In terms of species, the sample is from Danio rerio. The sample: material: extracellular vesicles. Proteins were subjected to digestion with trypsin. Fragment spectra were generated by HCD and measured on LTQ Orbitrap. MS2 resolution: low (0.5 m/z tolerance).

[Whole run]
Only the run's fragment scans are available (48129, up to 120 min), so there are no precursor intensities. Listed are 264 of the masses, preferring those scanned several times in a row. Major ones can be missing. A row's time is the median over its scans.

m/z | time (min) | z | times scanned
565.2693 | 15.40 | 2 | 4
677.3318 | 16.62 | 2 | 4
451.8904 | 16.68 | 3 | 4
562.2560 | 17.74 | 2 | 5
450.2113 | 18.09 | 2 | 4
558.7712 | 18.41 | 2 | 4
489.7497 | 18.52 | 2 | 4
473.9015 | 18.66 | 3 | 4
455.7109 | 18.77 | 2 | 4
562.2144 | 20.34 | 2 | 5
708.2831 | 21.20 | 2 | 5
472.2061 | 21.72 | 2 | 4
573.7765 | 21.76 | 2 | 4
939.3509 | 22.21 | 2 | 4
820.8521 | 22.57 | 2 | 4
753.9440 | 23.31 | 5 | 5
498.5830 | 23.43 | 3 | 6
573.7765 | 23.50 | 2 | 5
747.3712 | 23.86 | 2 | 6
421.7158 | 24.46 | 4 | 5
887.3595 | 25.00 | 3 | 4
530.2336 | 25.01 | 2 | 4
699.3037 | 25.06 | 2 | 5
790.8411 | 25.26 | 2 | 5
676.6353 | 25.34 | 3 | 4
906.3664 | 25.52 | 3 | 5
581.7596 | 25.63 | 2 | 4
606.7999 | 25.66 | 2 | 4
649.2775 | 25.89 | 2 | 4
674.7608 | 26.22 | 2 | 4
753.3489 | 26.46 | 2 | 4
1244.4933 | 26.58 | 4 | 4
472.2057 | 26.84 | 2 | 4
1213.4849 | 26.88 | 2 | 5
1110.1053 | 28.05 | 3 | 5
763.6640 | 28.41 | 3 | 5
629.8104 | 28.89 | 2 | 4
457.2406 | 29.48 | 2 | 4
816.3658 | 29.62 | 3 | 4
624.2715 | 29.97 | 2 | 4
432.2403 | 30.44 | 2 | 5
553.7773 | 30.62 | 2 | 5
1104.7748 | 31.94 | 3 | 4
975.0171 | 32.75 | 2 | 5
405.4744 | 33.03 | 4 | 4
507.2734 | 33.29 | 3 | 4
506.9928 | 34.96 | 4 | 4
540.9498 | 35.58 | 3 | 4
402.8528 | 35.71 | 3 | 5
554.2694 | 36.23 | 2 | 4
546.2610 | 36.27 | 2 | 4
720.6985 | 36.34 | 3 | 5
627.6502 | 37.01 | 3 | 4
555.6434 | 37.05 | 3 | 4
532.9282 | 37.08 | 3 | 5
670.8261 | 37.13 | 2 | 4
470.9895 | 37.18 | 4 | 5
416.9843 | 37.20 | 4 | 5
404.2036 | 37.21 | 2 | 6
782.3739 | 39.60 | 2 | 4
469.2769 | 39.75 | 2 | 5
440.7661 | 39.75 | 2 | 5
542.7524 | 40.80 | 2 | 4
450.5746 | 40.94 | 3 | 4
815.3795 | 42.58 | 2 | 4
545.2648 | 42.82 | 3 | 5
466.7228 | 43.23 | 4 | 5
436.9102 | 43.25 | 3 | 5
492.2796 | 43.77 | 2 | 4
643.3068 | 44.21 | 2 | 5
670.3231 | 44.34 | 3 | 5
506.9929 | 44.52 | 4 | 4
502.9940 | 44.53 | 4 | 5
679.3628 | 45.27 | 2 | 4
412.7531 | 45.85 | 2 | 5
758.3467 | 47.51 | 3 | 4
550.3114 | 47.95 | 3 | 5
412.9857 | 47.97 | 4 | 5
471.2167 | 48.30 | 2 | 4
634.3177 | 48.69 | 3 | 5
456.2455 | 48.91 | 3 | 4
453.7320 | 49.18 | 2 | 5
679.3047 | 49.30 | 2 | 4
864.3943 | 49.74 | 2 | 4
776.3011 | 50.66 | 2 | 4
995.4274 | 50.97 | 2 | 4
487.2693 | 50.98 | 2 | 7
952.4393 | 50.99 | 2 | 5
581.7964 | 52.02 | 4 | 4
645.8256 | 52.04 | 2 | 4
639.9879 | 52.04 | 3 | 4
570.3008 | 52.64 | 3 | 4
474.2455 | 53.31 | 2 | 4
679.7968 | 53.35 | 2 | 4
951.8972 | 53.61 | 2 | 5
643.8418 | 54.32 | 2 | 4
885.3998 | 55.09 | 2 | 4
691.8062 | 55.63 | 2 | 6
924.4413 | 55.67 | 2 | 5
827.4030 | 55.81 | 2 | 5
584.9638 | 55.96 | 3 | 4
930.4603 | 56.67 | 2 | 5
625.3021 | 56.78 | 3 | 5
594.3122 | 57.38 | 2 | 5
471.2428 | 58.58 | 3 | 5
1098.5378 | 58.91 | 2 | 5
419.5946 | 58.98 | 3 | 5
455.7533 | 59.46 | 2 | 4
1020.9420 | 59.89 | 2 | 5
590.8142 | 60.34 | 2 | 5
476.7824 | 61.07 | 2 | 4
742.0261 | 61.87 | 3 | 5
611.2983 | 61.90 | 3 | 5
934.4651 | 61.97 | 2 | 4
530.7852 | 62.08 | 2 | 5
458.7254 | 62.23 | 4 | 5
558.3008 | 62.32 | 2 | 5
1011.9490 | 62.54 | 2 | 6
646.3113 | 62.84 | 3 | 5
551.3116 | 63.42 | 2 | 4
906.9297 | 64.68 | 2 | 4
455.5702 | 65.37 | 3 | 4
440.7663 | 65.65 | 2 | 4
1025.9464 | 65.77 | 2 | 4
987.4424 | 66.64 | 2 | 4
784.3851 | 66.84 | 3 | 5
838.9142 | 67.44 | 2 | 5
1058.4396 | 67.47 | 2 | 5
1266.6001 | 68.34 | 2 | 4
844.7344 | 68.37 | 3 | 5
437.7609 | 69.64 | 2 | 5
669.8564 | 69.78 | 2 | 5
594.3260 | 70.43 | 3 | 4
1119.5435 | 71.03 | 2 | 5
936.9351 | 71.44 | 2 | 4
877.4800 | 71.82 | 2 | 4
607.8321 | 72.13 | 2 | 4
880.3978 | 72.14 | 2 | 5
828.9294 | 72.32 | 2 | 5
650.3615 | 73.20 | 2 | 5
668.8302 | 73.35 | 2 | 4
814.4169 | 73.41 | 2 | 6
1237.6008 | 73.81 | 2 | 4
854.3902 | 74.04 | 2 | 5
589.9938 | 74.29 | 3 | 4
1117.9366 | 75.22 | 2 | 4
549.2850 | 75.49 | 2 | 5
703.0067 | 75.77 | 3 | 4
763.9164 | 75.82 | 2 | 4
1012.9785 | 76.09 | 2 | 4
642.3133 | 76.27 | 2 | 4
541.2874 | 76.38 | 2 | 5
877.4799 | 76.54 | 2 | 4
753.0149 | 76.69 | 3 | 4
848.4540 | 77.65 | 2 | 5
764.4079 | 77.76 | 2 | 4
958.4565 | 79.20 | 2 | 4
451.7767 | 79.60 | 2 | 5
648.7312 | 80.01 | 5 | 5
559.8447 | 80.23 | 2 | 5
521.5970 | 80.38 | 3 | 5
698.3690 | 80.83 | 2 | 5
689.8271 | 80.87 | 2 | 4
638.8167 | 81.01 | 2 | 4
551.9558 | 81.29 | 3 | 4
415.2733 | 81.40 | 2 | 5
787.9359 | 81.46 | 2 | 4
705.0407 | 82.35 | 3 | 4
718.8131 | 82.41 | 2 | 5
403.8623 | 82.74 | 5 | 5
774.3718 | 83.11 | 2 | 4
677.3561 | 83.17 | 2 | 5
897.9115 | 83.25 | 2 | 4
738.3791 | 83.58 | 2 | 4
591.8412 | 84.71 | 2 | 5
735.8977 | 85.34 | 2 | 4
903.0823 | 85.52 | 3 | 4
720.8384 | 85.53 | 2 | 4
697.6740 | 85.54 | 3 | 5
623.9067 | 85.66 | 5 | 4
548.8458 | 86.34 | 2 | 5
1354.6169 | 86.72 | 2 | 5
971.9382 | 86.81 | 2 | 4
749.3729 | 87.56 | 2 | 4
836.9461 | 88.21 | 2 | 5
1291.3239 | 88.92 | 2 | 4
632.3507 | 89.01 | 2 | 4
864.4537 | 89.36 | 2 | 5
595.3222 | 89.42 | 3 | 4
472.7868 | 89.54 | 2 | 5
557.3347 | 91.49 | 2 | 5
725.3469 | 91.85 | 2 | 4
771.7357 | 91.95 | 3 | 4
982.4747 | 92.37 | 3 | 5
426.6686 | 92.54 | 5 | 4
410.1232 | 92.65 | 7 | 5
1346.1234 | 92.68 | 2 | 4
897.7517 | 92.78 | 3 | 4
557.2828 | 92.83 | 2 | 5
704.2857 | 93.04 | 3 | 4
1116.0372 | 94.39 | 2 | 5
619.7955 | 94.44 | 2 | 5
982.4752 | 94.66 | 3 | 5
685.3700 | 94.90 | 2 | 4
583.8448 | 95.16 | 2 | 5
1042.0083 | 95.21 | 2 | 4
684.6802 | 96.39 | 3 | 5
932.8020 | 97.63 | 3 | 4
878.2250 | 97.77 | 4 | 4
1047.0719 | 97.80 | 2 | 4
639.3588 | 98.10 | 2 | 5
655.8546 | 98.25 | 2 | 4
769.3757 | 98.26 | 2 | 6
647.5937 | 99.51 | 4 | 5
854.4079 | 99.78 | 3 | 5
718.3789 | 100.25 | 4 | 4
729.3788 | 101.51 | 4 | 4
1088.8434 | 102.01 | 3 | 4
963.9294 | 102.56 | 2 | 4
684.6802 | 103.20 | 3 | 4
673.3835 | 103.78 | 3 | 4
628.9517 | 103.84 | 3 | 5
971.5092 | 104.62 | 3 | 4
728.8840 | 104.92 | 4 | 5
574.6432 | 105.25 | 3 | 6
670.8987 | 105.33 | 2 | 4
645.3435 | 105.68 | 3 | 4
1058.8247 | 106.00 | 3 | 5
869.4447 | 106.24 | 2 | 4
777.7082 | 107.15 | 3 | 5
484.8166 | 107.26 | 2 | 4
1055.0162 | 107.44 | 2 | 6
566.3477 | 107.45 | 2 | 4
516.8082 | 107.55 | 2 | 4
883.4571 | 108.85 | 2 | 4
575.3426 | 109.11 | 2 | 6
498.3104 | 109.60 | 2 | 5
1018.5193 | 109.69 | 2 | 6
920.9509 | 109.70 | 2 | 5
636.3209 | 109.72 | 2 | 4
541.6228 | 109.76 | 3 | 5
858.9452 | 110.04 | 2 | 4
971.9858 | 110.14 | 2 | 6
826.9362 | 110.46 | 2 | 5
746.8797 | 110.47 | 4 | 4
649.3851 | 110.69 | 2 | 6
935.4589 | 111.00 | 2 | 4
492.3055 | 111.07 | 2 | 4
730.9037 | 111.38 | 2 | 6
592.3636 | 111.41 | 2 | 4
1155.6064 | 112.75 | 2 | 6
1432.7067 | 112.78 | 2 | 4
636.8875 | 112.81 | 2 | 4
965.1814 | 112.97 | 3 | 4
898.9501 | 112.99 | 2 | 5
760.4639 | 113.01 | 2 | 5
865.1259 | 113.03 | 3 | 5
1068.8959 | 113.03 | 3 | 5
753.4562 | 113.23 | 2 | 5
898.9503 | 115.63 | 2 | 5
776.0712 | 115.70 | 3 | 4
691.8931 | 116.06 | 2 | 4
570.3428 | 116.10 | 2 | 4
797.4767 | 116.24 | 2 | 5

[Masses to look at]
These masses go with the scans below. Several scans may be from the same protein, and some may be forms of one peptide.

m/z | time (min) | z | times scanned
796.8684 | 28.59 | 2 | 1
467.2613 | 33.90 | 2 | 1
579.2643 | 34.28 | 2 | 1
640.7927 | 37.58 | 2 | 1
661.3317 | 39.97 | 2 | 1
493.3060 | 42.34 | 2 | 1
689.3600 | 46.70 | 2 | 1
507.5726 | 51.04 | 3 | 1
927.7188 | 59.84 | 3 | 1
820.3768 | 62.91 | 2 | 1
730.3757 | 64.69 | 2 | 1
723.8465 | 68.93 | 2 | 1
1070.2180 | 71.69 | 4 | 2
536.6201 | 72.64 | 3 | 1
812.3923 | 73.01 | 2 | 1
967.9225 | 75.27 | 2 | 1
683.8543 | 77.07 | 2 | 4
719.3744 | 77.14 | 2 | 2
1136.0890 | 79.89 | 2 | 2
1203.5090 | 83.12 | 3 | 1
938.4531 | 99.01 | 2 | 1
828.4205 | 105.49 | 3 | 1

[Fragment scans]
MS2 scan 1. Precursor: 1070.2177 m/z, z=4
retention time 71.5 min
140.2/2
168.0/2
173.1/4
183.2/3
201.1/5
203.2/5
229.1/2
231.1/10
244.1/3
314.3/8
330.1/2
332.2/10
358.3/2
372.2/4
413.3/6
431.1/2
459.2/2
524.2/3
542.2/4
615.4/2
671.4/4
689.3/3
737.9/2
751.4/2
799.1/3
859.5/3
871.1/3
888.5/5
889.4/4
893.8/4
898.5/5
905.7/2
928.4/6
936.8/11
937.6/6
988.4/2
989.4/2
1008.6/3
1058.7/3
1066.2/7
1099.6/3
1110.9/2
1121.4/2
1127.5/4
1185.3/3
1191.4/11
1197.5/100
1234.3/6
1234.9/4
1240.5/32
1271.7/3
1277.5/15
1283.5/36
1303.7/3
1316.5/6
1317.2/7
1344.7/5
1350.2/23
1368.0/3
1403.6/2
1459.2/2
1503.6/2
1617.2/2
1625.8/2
Candidates:
#1 TETVEEPIEDEAEAEKEEATEDEAEVEEEEEDKDKPK (0.99)
From: Endoplasmin (hsp90b1, Q7T3L3)
Peaks accounted for: 244.1 [y2+], 372.2 [y3+], 615.4 [y5+], 859.5 [y7+], 988.4 [y8+], 737.9 [y12++], 1303.7 [y22++], 1368.0 [y23++], 1503.6 [y26++], 1197.5 [y31+++], 1240.5 [y32+++], 1283.5 [y33+++], 1350.2 [y35+++], 231.1 [b2+], 332.2 [b3+], 431.1 [b4+], 689.3 [b6+], 1099.6 [y9-H2O+], 1191.4 [y31-H2O+++], 1277.5 [y33-H2O+++], 314.3 [b3-H2O+], 413.3 [b4-H2O+], 542.2 [b5-H2O+], 671.4 [b6-H2O+], 203.2 [a2+]

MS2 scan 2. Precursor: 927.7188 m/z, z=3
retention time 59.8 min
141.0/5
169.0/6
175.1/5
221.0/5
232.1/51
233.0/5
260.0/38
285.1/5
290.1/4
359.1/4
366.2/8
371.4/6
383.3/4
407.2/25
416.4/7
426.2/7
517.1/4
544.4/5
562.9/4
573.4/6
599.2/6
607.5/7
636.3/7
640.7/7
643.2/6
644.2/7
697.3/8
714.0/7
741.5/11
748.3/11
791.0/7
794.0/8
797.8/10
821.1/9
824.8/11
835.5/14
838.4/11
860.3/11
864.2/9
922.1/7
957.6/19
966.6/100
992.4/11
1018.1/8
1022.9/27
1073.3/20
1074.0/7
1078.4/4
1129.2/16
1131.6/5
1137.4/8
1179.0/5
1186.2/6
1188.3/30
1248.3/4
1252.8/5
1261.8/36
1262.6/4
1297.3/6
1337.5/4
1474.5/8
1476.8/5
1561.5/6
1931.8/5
Candidates:
#1 C(+57.02)VFTQTLPDASSHTEDEDAEDEER (0.99)
From: Transducin beta-like protein 3 (tbl3, Q5U3Q5)
Peaks accounted for: 175.1 [y1+], 748.3 [y6+], 992.4 [y8+], 1337.5 [y11+], 1474.5 [y12+], 1561.5 [y13+], 824.8 [y14++], 860.3 [y15++], 1931.8 [y17+], 966.6 [y17++], 1022.9 [y18++], 1073.3 [y19++], 1137.4 [y20++], 1188.3 [y21++], 1261.8 [y22++], 260.0 [b2+], 407.2 [b3+], 636.3 [b5+], 957.6 [y17-H2O++], 1129.2 [y20-NH3++], 1179.0 [y21-H2O++], 835.5 [y22-H2O+++], 714.0 [b13-H2O++], 232.1 [a2+]

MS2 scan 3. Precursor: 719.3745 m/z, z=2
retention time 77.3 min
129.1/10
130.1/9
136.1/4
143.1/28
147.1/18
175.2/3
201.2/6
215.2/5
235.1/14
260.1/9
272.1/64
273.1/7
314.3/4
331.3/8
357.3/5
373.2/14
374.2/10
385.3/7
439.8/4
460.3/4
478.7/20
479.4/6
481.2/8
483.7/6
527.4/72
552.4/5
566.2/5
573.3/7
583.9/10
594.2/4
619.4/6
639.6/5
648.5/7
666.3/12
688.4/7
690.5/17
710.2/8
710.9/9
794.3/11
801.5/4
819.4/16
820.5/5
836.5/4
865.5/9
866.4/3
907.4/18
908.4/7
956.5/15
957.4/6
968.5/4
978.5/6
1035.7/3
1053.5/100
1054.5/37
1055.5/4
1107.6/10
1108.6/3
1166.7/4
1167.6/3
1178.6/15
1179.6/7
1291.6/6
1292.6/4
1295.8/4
Candidates:
#1 AAELPHMDIEALK (0.99)
From: Large ribosomal subunit protein uL1 (rpl10a, Q6PC69)
Peaks accounted for: 147.1 [y1+], 260.1 [y2+], 331.3 [y3+], 460.3 [y4+], 573.3 [y5+], 688.4 [y6+], 819.4 [y7+], 956.5 [y8+], 478.7 [y8++], 1053.5 [y9+], 527.4 [y9++], 1166.7 [y10+], 583.9 [y10++], 1295.8 [y11+], 648.5 [y11++], 143.1 [b2+], 272.1 [b3+], 385.3 [b4+], 619.4 [b6+], 865.5 [b8+], 978.5 [b9+], 1107.6 [b10+], 1178.6 [b11+], 1291.6 [b12+], 129.1 [y1-H2O+], 314.3 [y3-NH3+], 801.5 [y7-H2O+], 1035.7 [y9-H2O+], 357.3 [a4+], 710.2 [p-H2O++], 820.5 [y7+ isotope], 866.4 [b8+ isotope], 957.4 [y8+ isotope], 1054.5 [y9+ isotope], 1108.6 [b10+ isotope], 1167.6 [y10+ isotope], 1179.6 [b11+ isotope], 1292.6 [b12+ isotope]

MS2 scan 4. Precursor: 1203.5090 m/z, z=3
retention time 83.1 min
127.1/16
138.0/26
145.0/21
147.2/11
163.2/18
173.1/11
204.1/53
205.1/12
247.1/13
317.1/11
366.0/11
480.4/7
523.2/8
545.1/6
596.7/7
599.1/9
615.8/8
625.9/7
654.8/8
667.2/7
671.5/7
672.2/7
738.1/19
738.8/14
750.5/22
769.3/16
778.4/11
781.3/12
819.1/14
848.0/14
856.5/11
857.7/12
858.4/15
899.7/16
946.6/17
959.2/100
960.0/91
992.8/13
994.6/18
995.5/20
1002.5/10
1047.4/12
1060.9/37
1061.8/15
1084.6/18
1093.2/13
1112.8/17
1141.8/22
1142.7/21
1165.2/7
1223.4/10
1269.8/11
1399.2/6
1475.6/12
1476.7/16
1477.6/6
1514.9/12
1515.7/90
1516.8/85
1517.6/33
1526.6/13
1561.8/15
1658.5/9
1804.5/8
Candidates: not identified

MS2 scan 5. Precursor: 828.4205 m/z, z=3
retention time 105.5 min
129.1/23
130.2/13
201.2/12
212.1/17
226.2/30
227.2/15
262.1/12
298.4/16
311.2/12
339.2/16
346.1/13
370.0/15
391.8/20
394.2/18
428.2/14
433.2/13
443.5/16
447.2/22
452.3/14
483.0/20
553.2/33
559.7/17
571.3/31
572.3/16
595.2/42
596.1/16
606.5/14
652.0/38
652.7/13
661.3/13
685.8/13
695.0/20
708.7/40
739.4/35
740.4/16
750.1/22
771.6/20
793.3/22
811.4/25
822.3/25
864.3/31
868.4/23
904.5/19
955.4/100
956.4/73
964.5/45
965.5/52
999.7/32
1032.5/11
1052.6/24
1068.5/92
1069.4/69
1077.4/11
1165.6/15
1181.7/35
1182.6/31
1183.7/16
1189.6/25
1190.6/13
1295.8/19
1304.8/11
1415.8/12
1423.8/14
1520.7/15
Candidates:
#1 KPNAC(+57.02)PPQAPGALIISEWSGFSR (0.99)
From: Uncharacterized protein si:ch211-183d21.1 (si:ch211-183d21.1, A0AC58ISJ4)
Peaks accounted for: 262.1 [y2+], 553.2 [y5+], 739.4 [y6+], 868.4 [y7+], 955.4 [y8+], 1068.5 [y9+], 1181.7 [y10+], 226.2 [b2+], 571.3 [b5+], 447.2 [b8++], 964.5 [b9+], 483.0 [b9++], 559.7 [b11++], 1189.6 [b12+], 595.2 [b12++], 652.0 [b13++], 1415.8 [b14+], 708.7 [b14++], 394.2 [b4-NH3+], 864.3 [b17-H2O++], 740.4 [y6+ isotope], 956.4 [y8+ isotope], 1069.4 [y9+ isotope], 1182.6 [y10+ isotope], 1190.6 [b12+ isotope]

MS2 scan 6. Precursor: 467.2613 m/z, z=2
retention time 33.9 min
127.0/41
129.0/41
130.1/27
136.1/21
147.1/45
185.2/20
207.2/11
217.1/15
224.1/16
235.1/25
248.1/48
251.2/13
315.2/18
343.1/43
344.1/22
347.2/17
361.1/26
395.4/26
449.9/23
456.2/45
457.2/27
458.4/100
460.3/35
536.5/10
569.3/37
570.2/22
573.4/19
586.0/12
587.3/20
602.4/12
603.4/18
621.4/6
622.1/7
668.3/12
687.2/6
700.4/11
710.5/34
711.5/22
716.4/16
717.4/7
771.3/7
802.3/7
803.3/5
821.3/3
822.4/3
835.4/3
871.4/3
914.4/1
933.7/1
Candidates: no reliable match

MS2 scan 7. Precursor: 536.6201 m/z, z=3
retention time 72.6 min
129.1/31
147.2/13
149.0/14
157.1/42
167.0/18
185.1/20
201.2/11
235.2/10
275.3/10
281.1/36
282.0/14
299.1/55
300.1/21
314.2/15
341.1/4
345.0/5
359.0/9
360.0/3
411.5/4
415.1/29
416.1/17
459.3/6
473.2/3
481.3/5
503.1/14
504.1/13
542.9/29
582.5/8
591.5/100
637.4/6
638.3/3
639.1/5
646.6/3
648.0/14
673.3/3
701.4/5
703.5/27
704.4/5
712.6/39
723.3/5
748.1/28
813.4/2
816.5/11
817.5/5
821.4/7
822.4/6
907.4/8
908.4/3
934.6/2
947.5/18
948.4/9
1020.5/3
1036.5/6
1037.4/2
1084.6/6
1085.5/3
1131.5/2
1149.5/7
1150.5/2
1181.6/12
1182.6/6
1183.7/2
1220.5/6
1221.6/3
Candidates:
#1 (+42.01)-AAELPHMDIEALKK (0.80)
#2 something unlisted (0.20)
From: Large ribosomal subunit protein uL1 (rpl10a, Q6PC69), if the peptide is right
Peaks accounted for: 147.2 [y1+], 275.3 [y2+], 459.3 [y4+], 701.4 [y6+], 816.5 [y7+], 947.5 [y8+], 1084.6 [y9+], 542.9 [y9++], 1181.6 [y10+], 591.5 [y10++], 648.0 [y11++], 712.6 [y12++], 748.1 [y13++], 185.1 [b2+], 314.2 [b3+], 907.4 [b8+], 1020.5 [b9+], 1149.5 [b10+], 1220.5 [b11+], 129.1 [y1-H2O+], 703.5 [y12-H2O++], 167.0 [b2-H2O+], 1131.5 [b10-H2O+], 157.1 [a2+], 817.5 [y7+ isotope], 908.4 [b8+ isotope], 948.4 [y8+ isotope], 1085.5 [y9+ isotope], 1150.5 [b10+ isotope], 1182.6 [y10+ isotope], 1221.6 [b11+ isotope]

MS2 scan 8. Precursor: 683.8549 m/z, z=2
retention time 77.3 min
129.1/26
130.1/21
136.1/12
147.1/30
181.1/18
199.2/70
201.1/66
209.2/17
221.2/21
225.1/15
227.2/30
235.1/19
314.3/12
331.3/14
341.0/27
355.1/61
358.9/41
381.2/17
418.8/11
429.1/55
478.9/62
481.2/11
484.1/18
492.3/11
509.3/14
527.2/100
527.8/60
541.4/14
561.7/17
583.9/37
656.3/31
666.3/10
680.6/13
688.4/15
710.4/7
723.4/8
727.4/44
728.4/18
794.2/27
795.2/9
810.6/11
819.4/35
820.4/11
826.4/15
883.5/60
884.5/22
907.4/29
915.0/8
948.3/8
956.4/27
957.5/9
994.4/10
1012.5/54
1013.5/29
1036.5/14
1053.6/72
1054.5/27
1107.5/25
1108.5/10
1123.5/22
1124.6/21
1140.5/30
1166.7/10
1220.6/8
Against scan 3, the neutral mass is about 71.04 Da lighter. Shared peaks include scan 3's y6+, y7+, y8+, y8++, y9+, y9++, y10+ and y10++. Moved by the same mass: that scan's b3+ to 201.1 (b2+ here), b9+ to 907.4 (b8+ here), b10+ to 1036.5 (b9+ here), b11+ to 1107.5 (b10+ here), b12+ to 1220.6 (b11+ here).
Candidates:
#1 AELPHMDIEALK (0.99)
From: Large ribosomal subunit protein uL1 (rpl10a, Q6PC69)
Peaks accounted for: 147.1 [y1+], 331.3 [y3+], 688.4 [y6+], 819.4 [y7+], 956.4 [y8+], 478.9 [y8++], 1053.6 [y9+], 527.2 [y9++], 1166.7 [y10+], 583.9 [y10++], 201.1 [b2+], 907.4 [b8+], 1036.5 [b9+], 1107.5 [b10+], 1220.6 [b11+], 129.1 [y1-H2O+], 314.3 [b3+ or y3-NH3+], 820.4 [y7+ isotope], 957.5 [y8+ isotope], 1054.5 [y9+ isotope], 1108.5 [b10+ isotope]

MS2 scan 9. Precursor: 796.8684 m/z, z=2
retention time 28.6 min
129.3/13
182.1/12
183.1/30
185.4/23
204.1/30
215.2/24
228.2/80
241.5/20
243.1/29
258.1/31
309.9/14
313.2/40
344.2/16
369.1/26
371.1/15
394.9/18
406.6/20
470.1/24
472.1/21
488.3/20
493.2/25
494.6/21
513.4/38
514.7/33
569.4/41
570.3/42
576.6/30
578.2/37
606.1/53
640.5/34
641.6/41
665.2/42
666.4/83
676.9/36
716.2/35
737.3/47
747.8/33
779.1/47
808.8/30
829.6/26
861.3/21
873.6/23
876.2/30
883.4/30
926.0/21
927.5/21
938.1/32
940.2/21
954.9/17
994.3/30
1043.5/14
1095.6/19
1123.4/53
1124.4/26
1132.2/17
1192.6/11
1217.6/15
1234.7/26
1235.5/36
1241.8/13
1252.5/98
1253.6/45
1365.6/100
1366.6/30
Candidates:
#1 GAVIEEEQASDTDTK (0.99)
From: alpha-1,2-Mannosidase (man1b1b, A5WWD5)
Peaks accounted for: 666.4 [y6+], 737.3 [y7+], 369.1 [y7++], 994.3 [y9+], 1123.4 [y10+], 1252.5 [y11+], 1365.6 [y12+], 228.2 [b3+], 927.5 [b9+], 313.2 [a4+], 1124.4 [y10+ isotope], 1253.6 [y11+ isotope], 1366.6 [y12+ isotope]

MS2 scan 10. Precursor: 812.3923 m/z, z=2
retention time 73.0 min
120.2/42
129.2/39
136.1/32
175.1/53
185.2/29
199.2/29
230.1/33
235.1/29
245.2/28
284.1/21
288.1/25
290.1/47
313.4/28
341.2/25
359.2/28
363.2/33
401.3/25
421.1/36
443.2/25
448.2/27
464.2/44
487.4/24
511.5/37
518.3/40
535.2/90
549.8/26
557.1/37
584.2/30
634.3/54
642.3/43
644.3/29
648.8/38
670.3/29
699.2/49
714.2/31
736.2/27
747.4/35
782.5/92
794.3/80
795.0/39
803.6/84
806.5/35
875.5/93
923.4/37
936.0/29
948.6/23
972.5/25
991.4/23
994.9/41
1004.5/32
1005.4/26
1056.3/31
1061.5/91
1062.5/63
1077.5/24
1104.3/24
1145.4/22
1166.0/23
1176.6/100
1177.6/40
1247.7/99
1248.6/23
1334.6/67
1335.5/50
Candidates:
#1 AAFSADGEQIVATGMR (0.99)
From: U3 small nucleolar RNA-associated protein 18 homolog (utp18, Q08C85)
Peaks accounted for: 175.1 [y1+], 363.2 [y3+], 464.2 [y4+], 535.2 [y5+], 634.3 [y6+], 747.4 [y7+], 875.5 [y8+], 1004.5 [y9+], 1061.5 [y10+], 1176.6 [y11+], 1247.7 [y12+], 1334.6 [y13+], 290.1 [b3+], 448.2 [b5+], 288.1 [y2-H2O+], 359.2 [b4-H2O+], 972.5 [b10-H2O+], 803.6 [p-H2O++], 120.2 [immonium F], 1005.4 [y9+ isotope], 1062.5 [y10+ isotope], 1177.6 [y11+ isotope], 1248.6 [y12+ isotope], 1335.5 [y13+ isotope]

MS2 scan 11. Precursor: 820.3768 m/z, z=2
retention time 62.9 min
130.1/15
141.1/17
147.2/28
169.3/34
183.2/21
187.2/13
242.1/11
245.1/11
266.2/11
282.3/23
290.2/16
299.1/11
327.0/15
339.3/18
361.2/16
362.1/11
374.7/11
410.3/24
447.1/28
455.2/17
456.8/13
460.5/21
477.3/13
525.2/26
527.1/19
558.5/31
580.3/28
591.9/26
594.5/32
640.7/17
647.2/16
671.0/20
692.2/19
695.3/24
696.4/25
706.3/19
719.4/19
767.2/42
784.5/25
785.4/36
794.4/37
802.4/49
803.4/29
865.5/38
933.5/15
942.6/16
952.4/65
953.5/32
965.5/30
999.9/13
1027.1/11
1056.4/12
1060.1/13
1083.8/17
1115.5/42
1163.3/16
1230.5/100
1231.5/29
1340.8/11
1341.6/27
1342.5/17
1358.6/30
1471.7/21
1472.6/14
Candidates:
#1 APLQDYSAVDC(+57.02)C(+57.02)IK (0.99)
From: Uncharacterized protein LOC767682 (sb:cb283, Q08CQ0)
Peaks accounted for: 147.2 [y1+], 580.3 [y4+], 695.3 [y5+], 794.4 [y6+], 865.5 [y7+], 952.4 [y8+], 1115.5 [y9+], 558.5 [y9++], 1230.5 [y10+], 1358.6 [y11+], 1471.7 [y12+], 169.3 [b2+], 282.3 [b3+], 410.3 [b4+], 525.2 [b5+], 130.1 [y1-NH3+], 242.1 [y2-H2O+], 1341.6 [y11-NH3+], 141.1 [a2+], 953.5 [y8+ isotope], 1231.5 [y10+ isotope], 1342.5 [y11-NH3+ isotope], 1472.6 [y12+ isotope]

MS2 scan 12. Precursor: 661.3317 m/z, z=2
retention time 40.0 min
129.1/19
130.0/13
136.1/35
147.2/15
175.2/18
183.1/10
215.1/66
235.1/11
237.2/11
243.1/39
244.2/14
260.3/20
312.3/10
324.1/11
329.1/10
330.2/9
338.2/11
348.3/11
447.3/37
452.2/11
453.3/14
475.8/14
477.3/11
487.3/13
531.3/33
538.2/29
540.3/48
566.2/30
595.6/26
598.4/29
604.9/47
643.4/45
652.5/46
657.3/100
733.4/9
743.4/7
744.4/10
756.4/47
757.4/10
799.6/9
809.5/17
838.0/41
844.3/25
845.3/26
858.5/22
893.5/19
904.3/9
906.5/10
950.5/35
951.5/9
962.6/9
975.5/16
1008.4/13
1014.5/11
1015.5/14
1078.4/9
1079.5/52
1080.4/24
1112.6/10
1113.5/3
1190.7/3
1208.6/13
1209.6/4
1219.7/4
Candidates:
#1 IEEGHVGVYYR (0.99)
From: Erlin-2 (erlin2, A3QK16)
Peaks accounted for: 175.2 [y1+], 338.2 [y2+], 657.3 [y5+], 329.1 [y5++], 756.4 [y6+], 893.5 [y7+], 447.3 [y7++], 950.5 [y8+], 475.8 [y8++], 1079.5 [y9+], 540.3 [y9++], 1208.6 [y10+], 604.9 [y10++], 243.1 [b2+], 566.2 [b5+], 1190.7 [y10-H2O+], 215.1 [a2+], 538.2 [a5+], 652.5 [p-H2O++], 136.1 [immonium Y], 757.4 [y6+ isotope], 951.5 [y8+ isotope], 1080.4 [y9+ isotope], 1209.6 [y10+ isotope]

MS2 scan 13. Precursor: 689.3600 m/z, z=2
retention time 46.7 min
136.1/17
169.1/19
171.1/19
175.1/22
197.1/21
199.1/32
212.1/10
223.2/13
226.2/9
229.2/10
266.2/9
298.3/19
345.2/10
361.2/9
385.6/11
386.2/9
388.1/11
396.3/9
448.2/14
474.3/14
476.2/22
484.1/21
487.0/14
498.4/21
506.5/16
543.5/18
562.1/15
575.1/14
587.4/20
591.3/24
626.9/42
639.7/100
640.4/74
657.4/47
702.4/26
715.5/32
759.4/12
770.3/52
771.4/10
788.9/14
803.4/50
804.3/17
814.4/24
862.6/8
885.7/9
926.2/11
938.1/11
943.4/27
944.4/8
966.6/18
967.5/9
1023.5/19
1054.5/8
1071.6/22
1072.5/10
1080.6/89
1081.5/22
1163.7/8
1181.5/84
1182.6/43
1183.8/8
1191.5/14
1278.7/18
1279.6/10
Candidates:
#1 VPTGGYTSINNVR (0.99)
From: alpha-1,2-Mannosidase (man1b1b, A5WWD5)
Peaks accounted for: 175.1 [y1+], 388.1 [y3+], 702.4 [y6+], 803.4 [y7+], 966.6 [y8+], 1023.5 [y9+], 1080.6 [y10+], 1181.5 [y11+], 591.3 [y11++], 1278.7 [y12+], 639.7 [y12++], 197.1 [b2+], 298.3 [b3+], 575.1 [b6+], 169.1 [a2+], 136.1 [immonium Y], 804.3 [y7+ isotope], 967.5 [y8+ isotope], 1081.5 [y10+ isotope], 1182.6 [y11+ isotope], 1279.6 [y12+ isotope]

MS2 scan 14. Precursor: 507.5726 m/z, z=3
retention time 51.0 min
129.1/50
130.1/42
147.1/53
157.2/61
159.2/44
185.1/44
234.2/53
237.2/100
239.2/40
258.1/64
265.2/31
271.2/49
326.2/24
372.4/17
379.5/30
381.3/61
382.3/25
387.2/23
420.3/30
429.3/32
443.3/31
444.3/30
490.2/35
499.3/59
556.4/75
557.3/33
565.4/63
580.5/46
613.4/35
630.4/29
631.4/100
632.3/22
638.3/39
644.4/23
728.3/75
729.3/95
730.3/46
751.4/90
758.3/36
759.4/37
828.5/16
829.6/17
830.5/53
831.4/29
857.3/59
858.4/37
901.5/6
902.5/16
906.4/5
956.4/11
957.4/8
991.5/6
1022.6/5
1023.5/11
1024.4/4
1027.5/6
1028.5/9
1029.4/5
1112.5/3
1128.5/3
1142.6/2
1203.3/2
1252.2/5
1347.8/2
Candidates:
#1 METHGGEDVAIFSK (0.99)
From: Alkaline phosphatase (alpl, F1Q5B5)
Peaks accounted for: 147.1 [y1+], 234.2 [y2+], 381.3 [y3+], 565.4 [y5+], 1022.6 [y10+], 580.5 [y11++], 387.2 [y11+++], 499.3 [b4+], 613.4 [b6+], 857.3 [b8+], 429.3 [b8++], 956.4 [b9+], 1027.5 [b10+], 644.4 [b12++], 129.1 [y1-H2O+], 1142.6 [y11-NH3+], 420.3 [b8-H2O++], 1112.5 [a11+], 858.4 [b8+ isotope], 957.4 [b9+ isotope]

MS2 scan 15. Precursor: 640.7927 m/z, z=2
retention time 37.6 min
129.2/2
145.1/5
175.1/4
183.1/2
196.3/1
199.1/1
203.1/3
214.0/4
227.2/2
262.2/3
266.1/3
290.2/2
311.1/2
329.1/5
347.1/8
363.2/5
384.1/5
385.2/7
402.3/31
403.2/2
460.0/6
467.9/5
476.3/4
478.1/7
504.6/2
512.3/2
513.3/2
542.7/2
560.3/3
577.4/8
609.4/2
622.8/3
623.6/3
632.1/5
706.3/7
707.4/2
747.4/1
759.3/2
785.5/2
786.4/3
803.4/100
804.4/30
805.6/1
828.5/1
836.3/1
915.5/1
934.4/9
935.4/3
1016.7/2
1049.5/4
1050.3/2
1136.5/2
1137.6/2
Candidates:
#1 GSSDMPETITSR (0.99)
From: Histocompatibility (minor) 13 (hm13, Q6IQA7)
Peaks accounted for: 175.1 [y1+], 262.2 [y2+], 363.2 [y3+], 476.3 [y4+], 577.4 [y5+], 706.3 [y6+], 803.4 [y7+], 402.3 [y7++], 934.4 [y8+], 467.9 [y8++], 1049.5 [y9+], 145.1 [b2+], 347.1 [b4+], 478.1 [b5+], 560.3 [y5-NH3+], 785.5 [y7-H2O+], 786.4 [y7-NH3+], 214.0 [b3-H2O+], 329.1 [b4-H2O+], 707.4 [y6+ isotope], 804.4 [y7+ isotope], 935.4 [y8+ isotope], 1050.3 [y9+ isotope]

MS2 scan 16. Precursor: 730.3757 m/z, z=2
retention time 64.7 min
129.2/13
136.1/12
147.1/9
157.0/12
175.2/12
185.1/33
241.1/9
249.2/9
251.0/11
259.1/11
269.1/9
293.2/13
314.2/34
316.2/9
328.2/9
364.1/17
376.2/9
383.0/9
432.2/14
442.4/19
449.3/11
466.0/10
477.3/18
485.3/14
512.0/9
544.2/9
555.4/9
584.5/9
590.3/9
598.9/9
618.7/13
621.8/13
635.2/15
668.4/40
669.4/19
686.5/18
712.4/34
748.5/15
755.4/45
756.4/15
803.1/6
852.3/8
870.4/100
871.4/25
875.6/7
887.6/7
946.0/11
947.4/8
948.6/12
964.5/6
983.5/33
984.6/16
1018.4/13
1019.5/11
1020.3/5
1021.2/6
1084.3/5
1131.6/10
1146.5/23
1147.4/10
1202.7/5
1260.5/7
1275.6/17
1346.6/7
Candidates:
#1 LAEYLDSPEPAVR (0.99)
From: Lysophospholipid acyltransferase 5 isoform X1 (lpcat3, A0AC58HGI7)
Peaks accounted for: 175.2 [y1+], 668.4 [y6+], 755.4 [y7+], 870.4 [y8+], 983.5 [y9+], 1146.5 [y10+], 1275.6 [y11+], 1346.6 [y12+], 185.1 [b2+], 314.2 [b3+], 477.3 [b4+], 590.3 [b5+], 1018.4 [b9+], 328.2 [y3-NH3+], 852.3 [y8-H2O+], 449.3 [a4+], 157.0 [y1-H2O+ or a2+], 136.1 [immonium Y], 669.4 [y6+ isotope], 756.4 [y7+ isotope], 984.6 [y9+ isotope], 1019.5 [b9+ isotope], 1147.4 [y10+ isotope]

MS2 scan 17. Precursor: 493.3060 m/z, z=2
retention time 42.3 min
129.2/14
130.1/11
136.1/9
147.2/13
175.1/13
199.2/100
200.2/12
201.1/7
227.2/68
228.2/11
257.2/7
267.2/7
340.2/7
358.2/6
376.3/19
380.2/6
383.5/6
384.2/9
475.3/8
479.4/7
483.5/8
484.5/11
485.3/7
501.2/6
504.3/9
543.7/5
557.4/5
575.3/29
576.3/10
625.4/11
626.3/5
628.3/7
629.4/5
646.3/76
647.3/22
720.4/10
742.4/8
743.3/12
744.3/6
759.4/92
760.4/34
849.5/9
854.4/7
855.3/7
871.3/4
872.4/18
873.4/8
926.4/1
Candidates:
#1 LLIAAQTQK (0.99)
From: Erlin-2 (erlin2, A3QK16)
Peaks accounted for: 147.2 [y1+], 376.3 [y3+], 504.3 [y4+], 575.3 [y5+], 646.3 [y6+], 759.4 [y7+], 380.2 [y7++], 872.4 [y8+], 227.2 [b2+], 340.2 [b3+], 257.2 [y2-H2O+], 358.2 [y3-H2O+], 557.4 [y5-H2O+], 628.3 [y6-H2O+], 742.4 [y7-NH3+], 199.2 [a2+], 484.5 [p-H2O++], 576.3 [y5+ isotope], 647.3 [y6+ isotope], 760.4 [y7+ isotope], 873.4 [y8+ isotope]

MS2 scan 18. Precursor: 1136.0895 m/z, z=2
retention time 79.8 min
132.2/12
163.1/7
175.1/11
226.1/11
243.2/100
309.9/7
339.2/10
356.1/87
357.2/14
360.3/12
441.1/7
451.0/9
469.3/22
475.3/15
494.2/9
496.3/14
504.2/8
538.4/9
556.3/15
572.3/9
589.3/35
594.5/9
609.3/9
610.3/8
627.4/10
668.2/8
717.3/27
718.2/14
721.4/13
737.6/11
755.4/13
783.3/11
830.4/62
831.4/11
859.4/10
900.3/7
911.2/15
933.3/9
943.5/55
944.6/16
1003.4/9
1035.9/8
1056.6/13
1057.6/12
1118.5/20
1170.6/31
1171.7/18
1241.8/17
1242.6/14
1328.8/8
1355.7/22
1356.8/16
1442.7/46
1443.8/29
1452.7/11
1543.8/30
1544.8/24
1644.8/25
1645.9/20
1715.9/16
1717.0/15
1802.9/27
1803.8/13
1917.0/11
Candidates:
#1 NQIIASTTSNANAVLQID(+57.02)NAR (0.30)
#2 something unlisted (0.70)
Peaks accounted for: 175.1 [y1+], 360.3 [y3+], 1056.6 [y9+], 1170.6 [y10+], 1241.8 [y11+], 1355.7 [y12+], 1442.7 [y13+], 1543.8 [y14+], 1644.8 [y15+], 1802.9 [y17+], 243.2 [b2+], 356.1 [b3+], 469.3 [b4+], 627.4 [b6+], 755.4 [y6-H2O+], 226.1 [b2-NH3+], 339.2 [b3-NH3+], 609.3 [b6-H2O+], 441.1 [a4+], 357.2 [b3+ isotope], 1171.7 [y10+ isotope], 1356.8 [y12+ isotope], 1443.8 [y13+ isotope], 1544.8 [y14+ isotope], 1645.9 [y15+ isotope], 1803.8 [y17+ isotope]

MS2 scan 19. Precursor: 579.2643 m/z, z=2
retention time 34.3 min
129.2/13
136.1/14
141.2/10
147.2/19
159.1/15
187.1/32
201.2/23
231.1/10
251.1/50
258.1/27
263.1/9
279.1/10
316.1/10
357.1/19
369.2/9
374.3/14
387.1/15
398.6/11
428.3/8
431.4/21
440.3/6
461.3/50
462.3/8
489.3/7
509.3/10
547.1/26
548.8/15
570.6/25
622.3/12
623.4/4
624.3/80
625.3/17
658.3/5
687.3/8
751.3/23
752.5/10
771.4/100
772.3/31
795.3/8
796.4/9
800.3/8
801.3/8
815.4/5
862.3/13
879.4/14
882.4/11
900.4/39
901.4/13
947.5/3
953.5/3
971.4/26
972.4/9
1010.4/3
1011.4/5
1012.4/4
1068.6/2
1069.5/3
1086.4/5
Candidates:
#1 ADAEFYSAQR (0.99)
From: Erlin-2 (erlin2, A3QK16)
Peaks accounted for: 374.3 [y3+], 461.3 [y4+], 624.3 [y5+], 771.4 [y6+], 900.4 [y7+], 971.4 [y8+], 1086.4 [y9+], 187.1 [b2+], 258.1 [b3+], 387.1 [b4+], 357.1 [y3-NH3+], 882.4 [y7-H2O+], 953.5 [y8-H2O+], 1068.6 [y9-H2O+], 1069.5 [y9-NH3+], 369.2 [b4-H2O+], 159.1 [a2+], 136.1 [immonium Y], 462.3 [y4+ isotope], 625.3 [y5+ isotope], 772.3 [y6+ isotope], 901.4 [y7+ isotope], 972.4 [y8+ isotope]

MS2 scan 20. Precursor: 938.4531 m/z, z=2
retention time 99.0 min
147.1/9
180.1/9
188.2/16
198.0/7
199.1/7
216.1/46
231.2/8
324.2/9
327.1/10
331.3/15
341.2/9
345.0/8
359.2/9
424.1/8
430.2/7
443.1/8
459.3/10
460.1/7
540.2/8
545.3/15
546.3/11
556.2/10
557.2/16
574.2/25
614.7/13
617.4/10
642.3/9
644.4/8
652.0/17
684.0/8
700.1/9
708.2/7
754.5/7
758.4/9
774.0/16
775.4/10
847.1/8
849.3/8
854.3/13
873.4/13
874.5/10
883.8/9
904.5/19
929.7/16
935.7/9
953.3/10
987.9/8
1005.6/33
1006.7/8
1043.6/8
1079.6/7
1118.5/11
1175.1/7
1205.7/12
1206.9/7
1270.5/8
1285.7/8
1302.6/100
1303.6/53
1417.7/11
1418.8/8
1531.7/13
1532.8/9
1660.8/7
Candidates:
#1 NTENDPSLTEMVDVAIK (0.99)
From: Alkaline phosphatase (alpl, F1Q5B5)
Peaks accounted for: 147.1 [y1+], 331.3 [y3+], 430.2 [y4+], 545.3 [y5+], 644.4 [y6+], 775.4 [y7+], 904.5 [y8+], 1005.6 [y9+], 1118.5 [y10+], 1205.7 [y11+], 1302.6 [y12+], 652.0 [y12++], 1417.7 [y13+], 1531.7 [y14+], 1660.8 [y15+], 216.1 [b2+], 345.0 [b3+], 459.3 [b4+], 574.2 [b5+], 1285.7 [y12-NH3+], 198.0 [b2-H2O+], 327.1 [b3-H2O+], 556.2 [b5-H2O+], 557.2 [b5-NH3+], 854.3 [b8-NH3+], 188.2 [a2+], 758.4 [y7-NH3+ or b7+], 929.7 [p-H2O++], 1006.7 [y9+ isotope], 1206.9 [y11+ isotope], 1303.6 [y12+ isotope], 1418.8 [y13+ isotope], 1532.8 [y14+ isotope]

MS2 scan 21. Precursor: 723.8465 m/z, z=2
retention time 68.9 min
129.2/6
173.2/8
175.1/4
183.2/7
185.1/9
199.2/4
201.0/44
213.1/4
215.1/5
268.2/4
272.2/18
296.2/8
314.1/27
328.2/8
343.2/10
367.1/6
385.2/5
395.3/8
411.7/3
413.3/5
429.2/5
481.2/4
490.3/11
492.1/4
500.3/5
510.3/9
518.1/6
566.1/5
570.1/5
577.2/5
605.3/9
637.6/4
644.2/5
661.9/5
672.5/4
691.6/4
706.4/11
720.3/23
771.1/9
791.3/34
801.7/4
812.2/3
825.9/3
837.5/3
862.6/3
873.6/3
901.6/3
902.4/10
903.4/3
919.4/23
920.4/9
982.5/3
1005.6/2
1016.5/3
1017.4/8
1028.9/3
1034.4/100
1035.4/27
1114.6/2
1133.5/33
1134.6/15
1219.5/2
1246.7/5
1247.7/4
Candidates:
#1 EALVDQADDFAPR (0.99)
From: Cytochrome P450 2Y3 (cyp2y3, Q4VBR9)
Peaks accounted for: 175.1 [y1+], 272.2 [y2+], 343.2 [y3+], 490.3 [y4+], 605.3 [y5+], 720.3 [y6+], 791.3 [y7+], 919.4 [y8+], 1034.4 [y9+], 1133.5 [y10+], 1246.7 [y11+], 201.0 [b2+], 314.1 [b3+], 413.3 [b4+], 902.4 [y8-NH3+], 1016.5 [y9-H2O+], 1017.4 [y9-NH3+], 183.2 [b2-H2O+], 296.2 [b3-H2O+], 395.3 [b4-H2O+], 510.3 [b5-H2O+], 173.2 [a2+], 385.2 [a4+], 500.3 [a5+], 903.4 [y8-NH3+ isotope], 920.4 [y8+ isotope], 1035.4 [y9+ isotope], 1134.6 [y10+ isotope], 1247.7 [y11+ isotope]

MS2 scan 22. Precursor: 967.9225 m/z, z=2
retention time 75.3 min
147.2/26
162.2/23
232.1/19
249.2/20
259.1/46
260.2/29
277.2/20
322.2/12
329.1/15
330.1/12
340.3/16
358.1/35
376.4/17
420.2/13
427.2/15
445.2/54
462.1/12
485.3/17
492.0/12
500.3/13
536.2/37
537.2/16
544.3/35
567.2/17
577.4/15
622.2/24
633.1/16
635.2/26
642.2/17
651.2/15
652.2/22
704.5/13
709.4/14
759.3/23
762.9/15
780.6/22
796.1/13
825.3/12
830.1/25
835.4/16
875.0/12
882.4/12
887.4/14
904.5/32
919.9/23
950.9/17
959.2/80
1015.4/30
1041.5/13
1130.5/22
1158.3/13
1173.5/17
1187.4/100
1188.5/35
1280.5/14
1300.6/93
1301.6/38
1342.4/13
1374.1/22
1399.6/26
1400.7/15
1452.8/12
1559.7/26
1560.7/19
Candidates:
#1 (+42.01)-FSVC(+57.02)VLGDQQHC(+57.02)DEAK (0.85)
#2 something unlisted (0.15)
From: Large ribosomal subunit protein uL1 (rpl10a, Q6PC69)
Peaks accounted for: 147.2 [y1+], 462.1 [y4+], 622.2 [y5+], 759.3 [y6+], 887.4 [y7+], 1015.4 [y8+], 1130.5 [y9+], 1187.4 [y10+], 1300.6 [y11+], 1399.6 [y12+], 1559.7 [y13+], 830.1 [y14++], 277.2 [b2+], 536.2 [b4+], 635.2 [b5+], 329.1 [y3-H2O+], 445.2 [y4-NH3+], 259.1 [b2-H2O+], 358.1 [b3-H2O+], 162.2 [a1+], 249.2 [a2+], 959.2 [p-H2O++], 537.2 [b4+ isotope], 1188.5 [y10+ isotope], 1301.6 [y11+ isotope], 1400.7 [y12+ isotope], 1560.7 [y13+ isotope]

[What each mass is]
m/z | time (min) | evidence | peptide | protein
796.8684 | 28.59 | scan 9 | GAVIEEEQASDTDTK | man1b1b
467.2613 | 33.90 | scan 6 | unknown | -
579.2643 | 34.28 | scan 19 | ADAEFYSAQR | erlin2
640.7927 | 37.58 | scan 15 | GSSDMPETITSR | hm13
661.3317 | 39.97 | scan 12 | IEEGHVGVYYR | erlin2
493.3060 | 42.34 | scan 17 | LLIAAQTQK | erlin2
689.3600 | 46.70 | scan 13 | VPTGGYTSINNVR | man1b1b
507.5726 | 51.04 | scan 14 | METHGGEDVAIFSK | alpl
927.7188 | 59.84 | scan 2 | C(+57.02)VFTQTLPDASSHTEDEDAEDEER | tbl3
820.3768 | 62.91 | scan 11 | APLQDYSAVDC(+57.02)C(+57.02)IK | sb:cb283
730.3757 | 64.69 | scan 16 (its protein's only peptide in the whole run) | LAEYLDSPEPAVR | lpcat3 (rests on one peptide)
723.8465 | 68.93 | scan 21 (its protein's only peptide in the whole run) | EALVDQADDFAPR | cyp2y3 (rests on one peptide)
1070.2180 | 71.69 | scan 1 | TETVEEPIEDEAEAEKEEATEDEAEVEEEEEDKDKPK | hsp90b1
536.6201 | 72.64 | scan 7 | (+42.01)-AAELPHMDIEALKK (uncertain) | rpl10a, if the peptide is right
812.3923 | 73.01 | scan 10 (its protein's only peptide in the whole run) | AAFSADGEQIVATGMR | utp18 (rests on one peptide)
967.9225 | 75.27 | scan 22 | (+42.01)-FSVC(+57.02)VLGDQQHC(+57.02)DEAK | rpl10a
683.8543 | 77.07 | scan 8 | AELPHMDIEALK | rpl10a
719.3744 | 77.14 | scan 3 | AAELPHMDIEALK | rpl10a
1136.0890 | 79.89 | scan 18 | NQIIASTTSNANAVLQID(+57.02)NAR (only a guess) | -
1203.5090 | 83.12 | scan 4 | unknown | -
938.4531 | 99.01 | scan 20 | NTENDPSLTEMVDVAIK | alpl
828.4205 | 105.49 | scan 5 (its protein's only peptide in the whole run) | KPNAC(+57.02)PPQAPGALIISEWSGFSR | si:ch211-183d21.1 (rests on one peptide)

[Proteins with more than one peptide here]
- Scans 3, 8 and 22: 3 peptides of Large ribosomal subunit protein uL1 (rpl10a, Q6PC69). These scans cover residues 62-90 of its 216 residues. Scan 7 may belong here too.
- Scans 9 and 13: 2 peptides of alpha-1,2-Mannosidase (man1b1b, A5WWD5). These scans cover residues 151-165 and 565-577 of its 632 residues.
- Scans 12, 17 and 19: 3 peptides of Erlin-2 (erlin2, A3QK16). These scans cover residues 25-35, 192-200 and 257-266 of its 331 residues.
- Scans 14 and 20: 2 peptides of Alkaline phosphatase (alpl, F1Q5B5). These scans cover residues 338-354 and 487-500 of its 561 residues.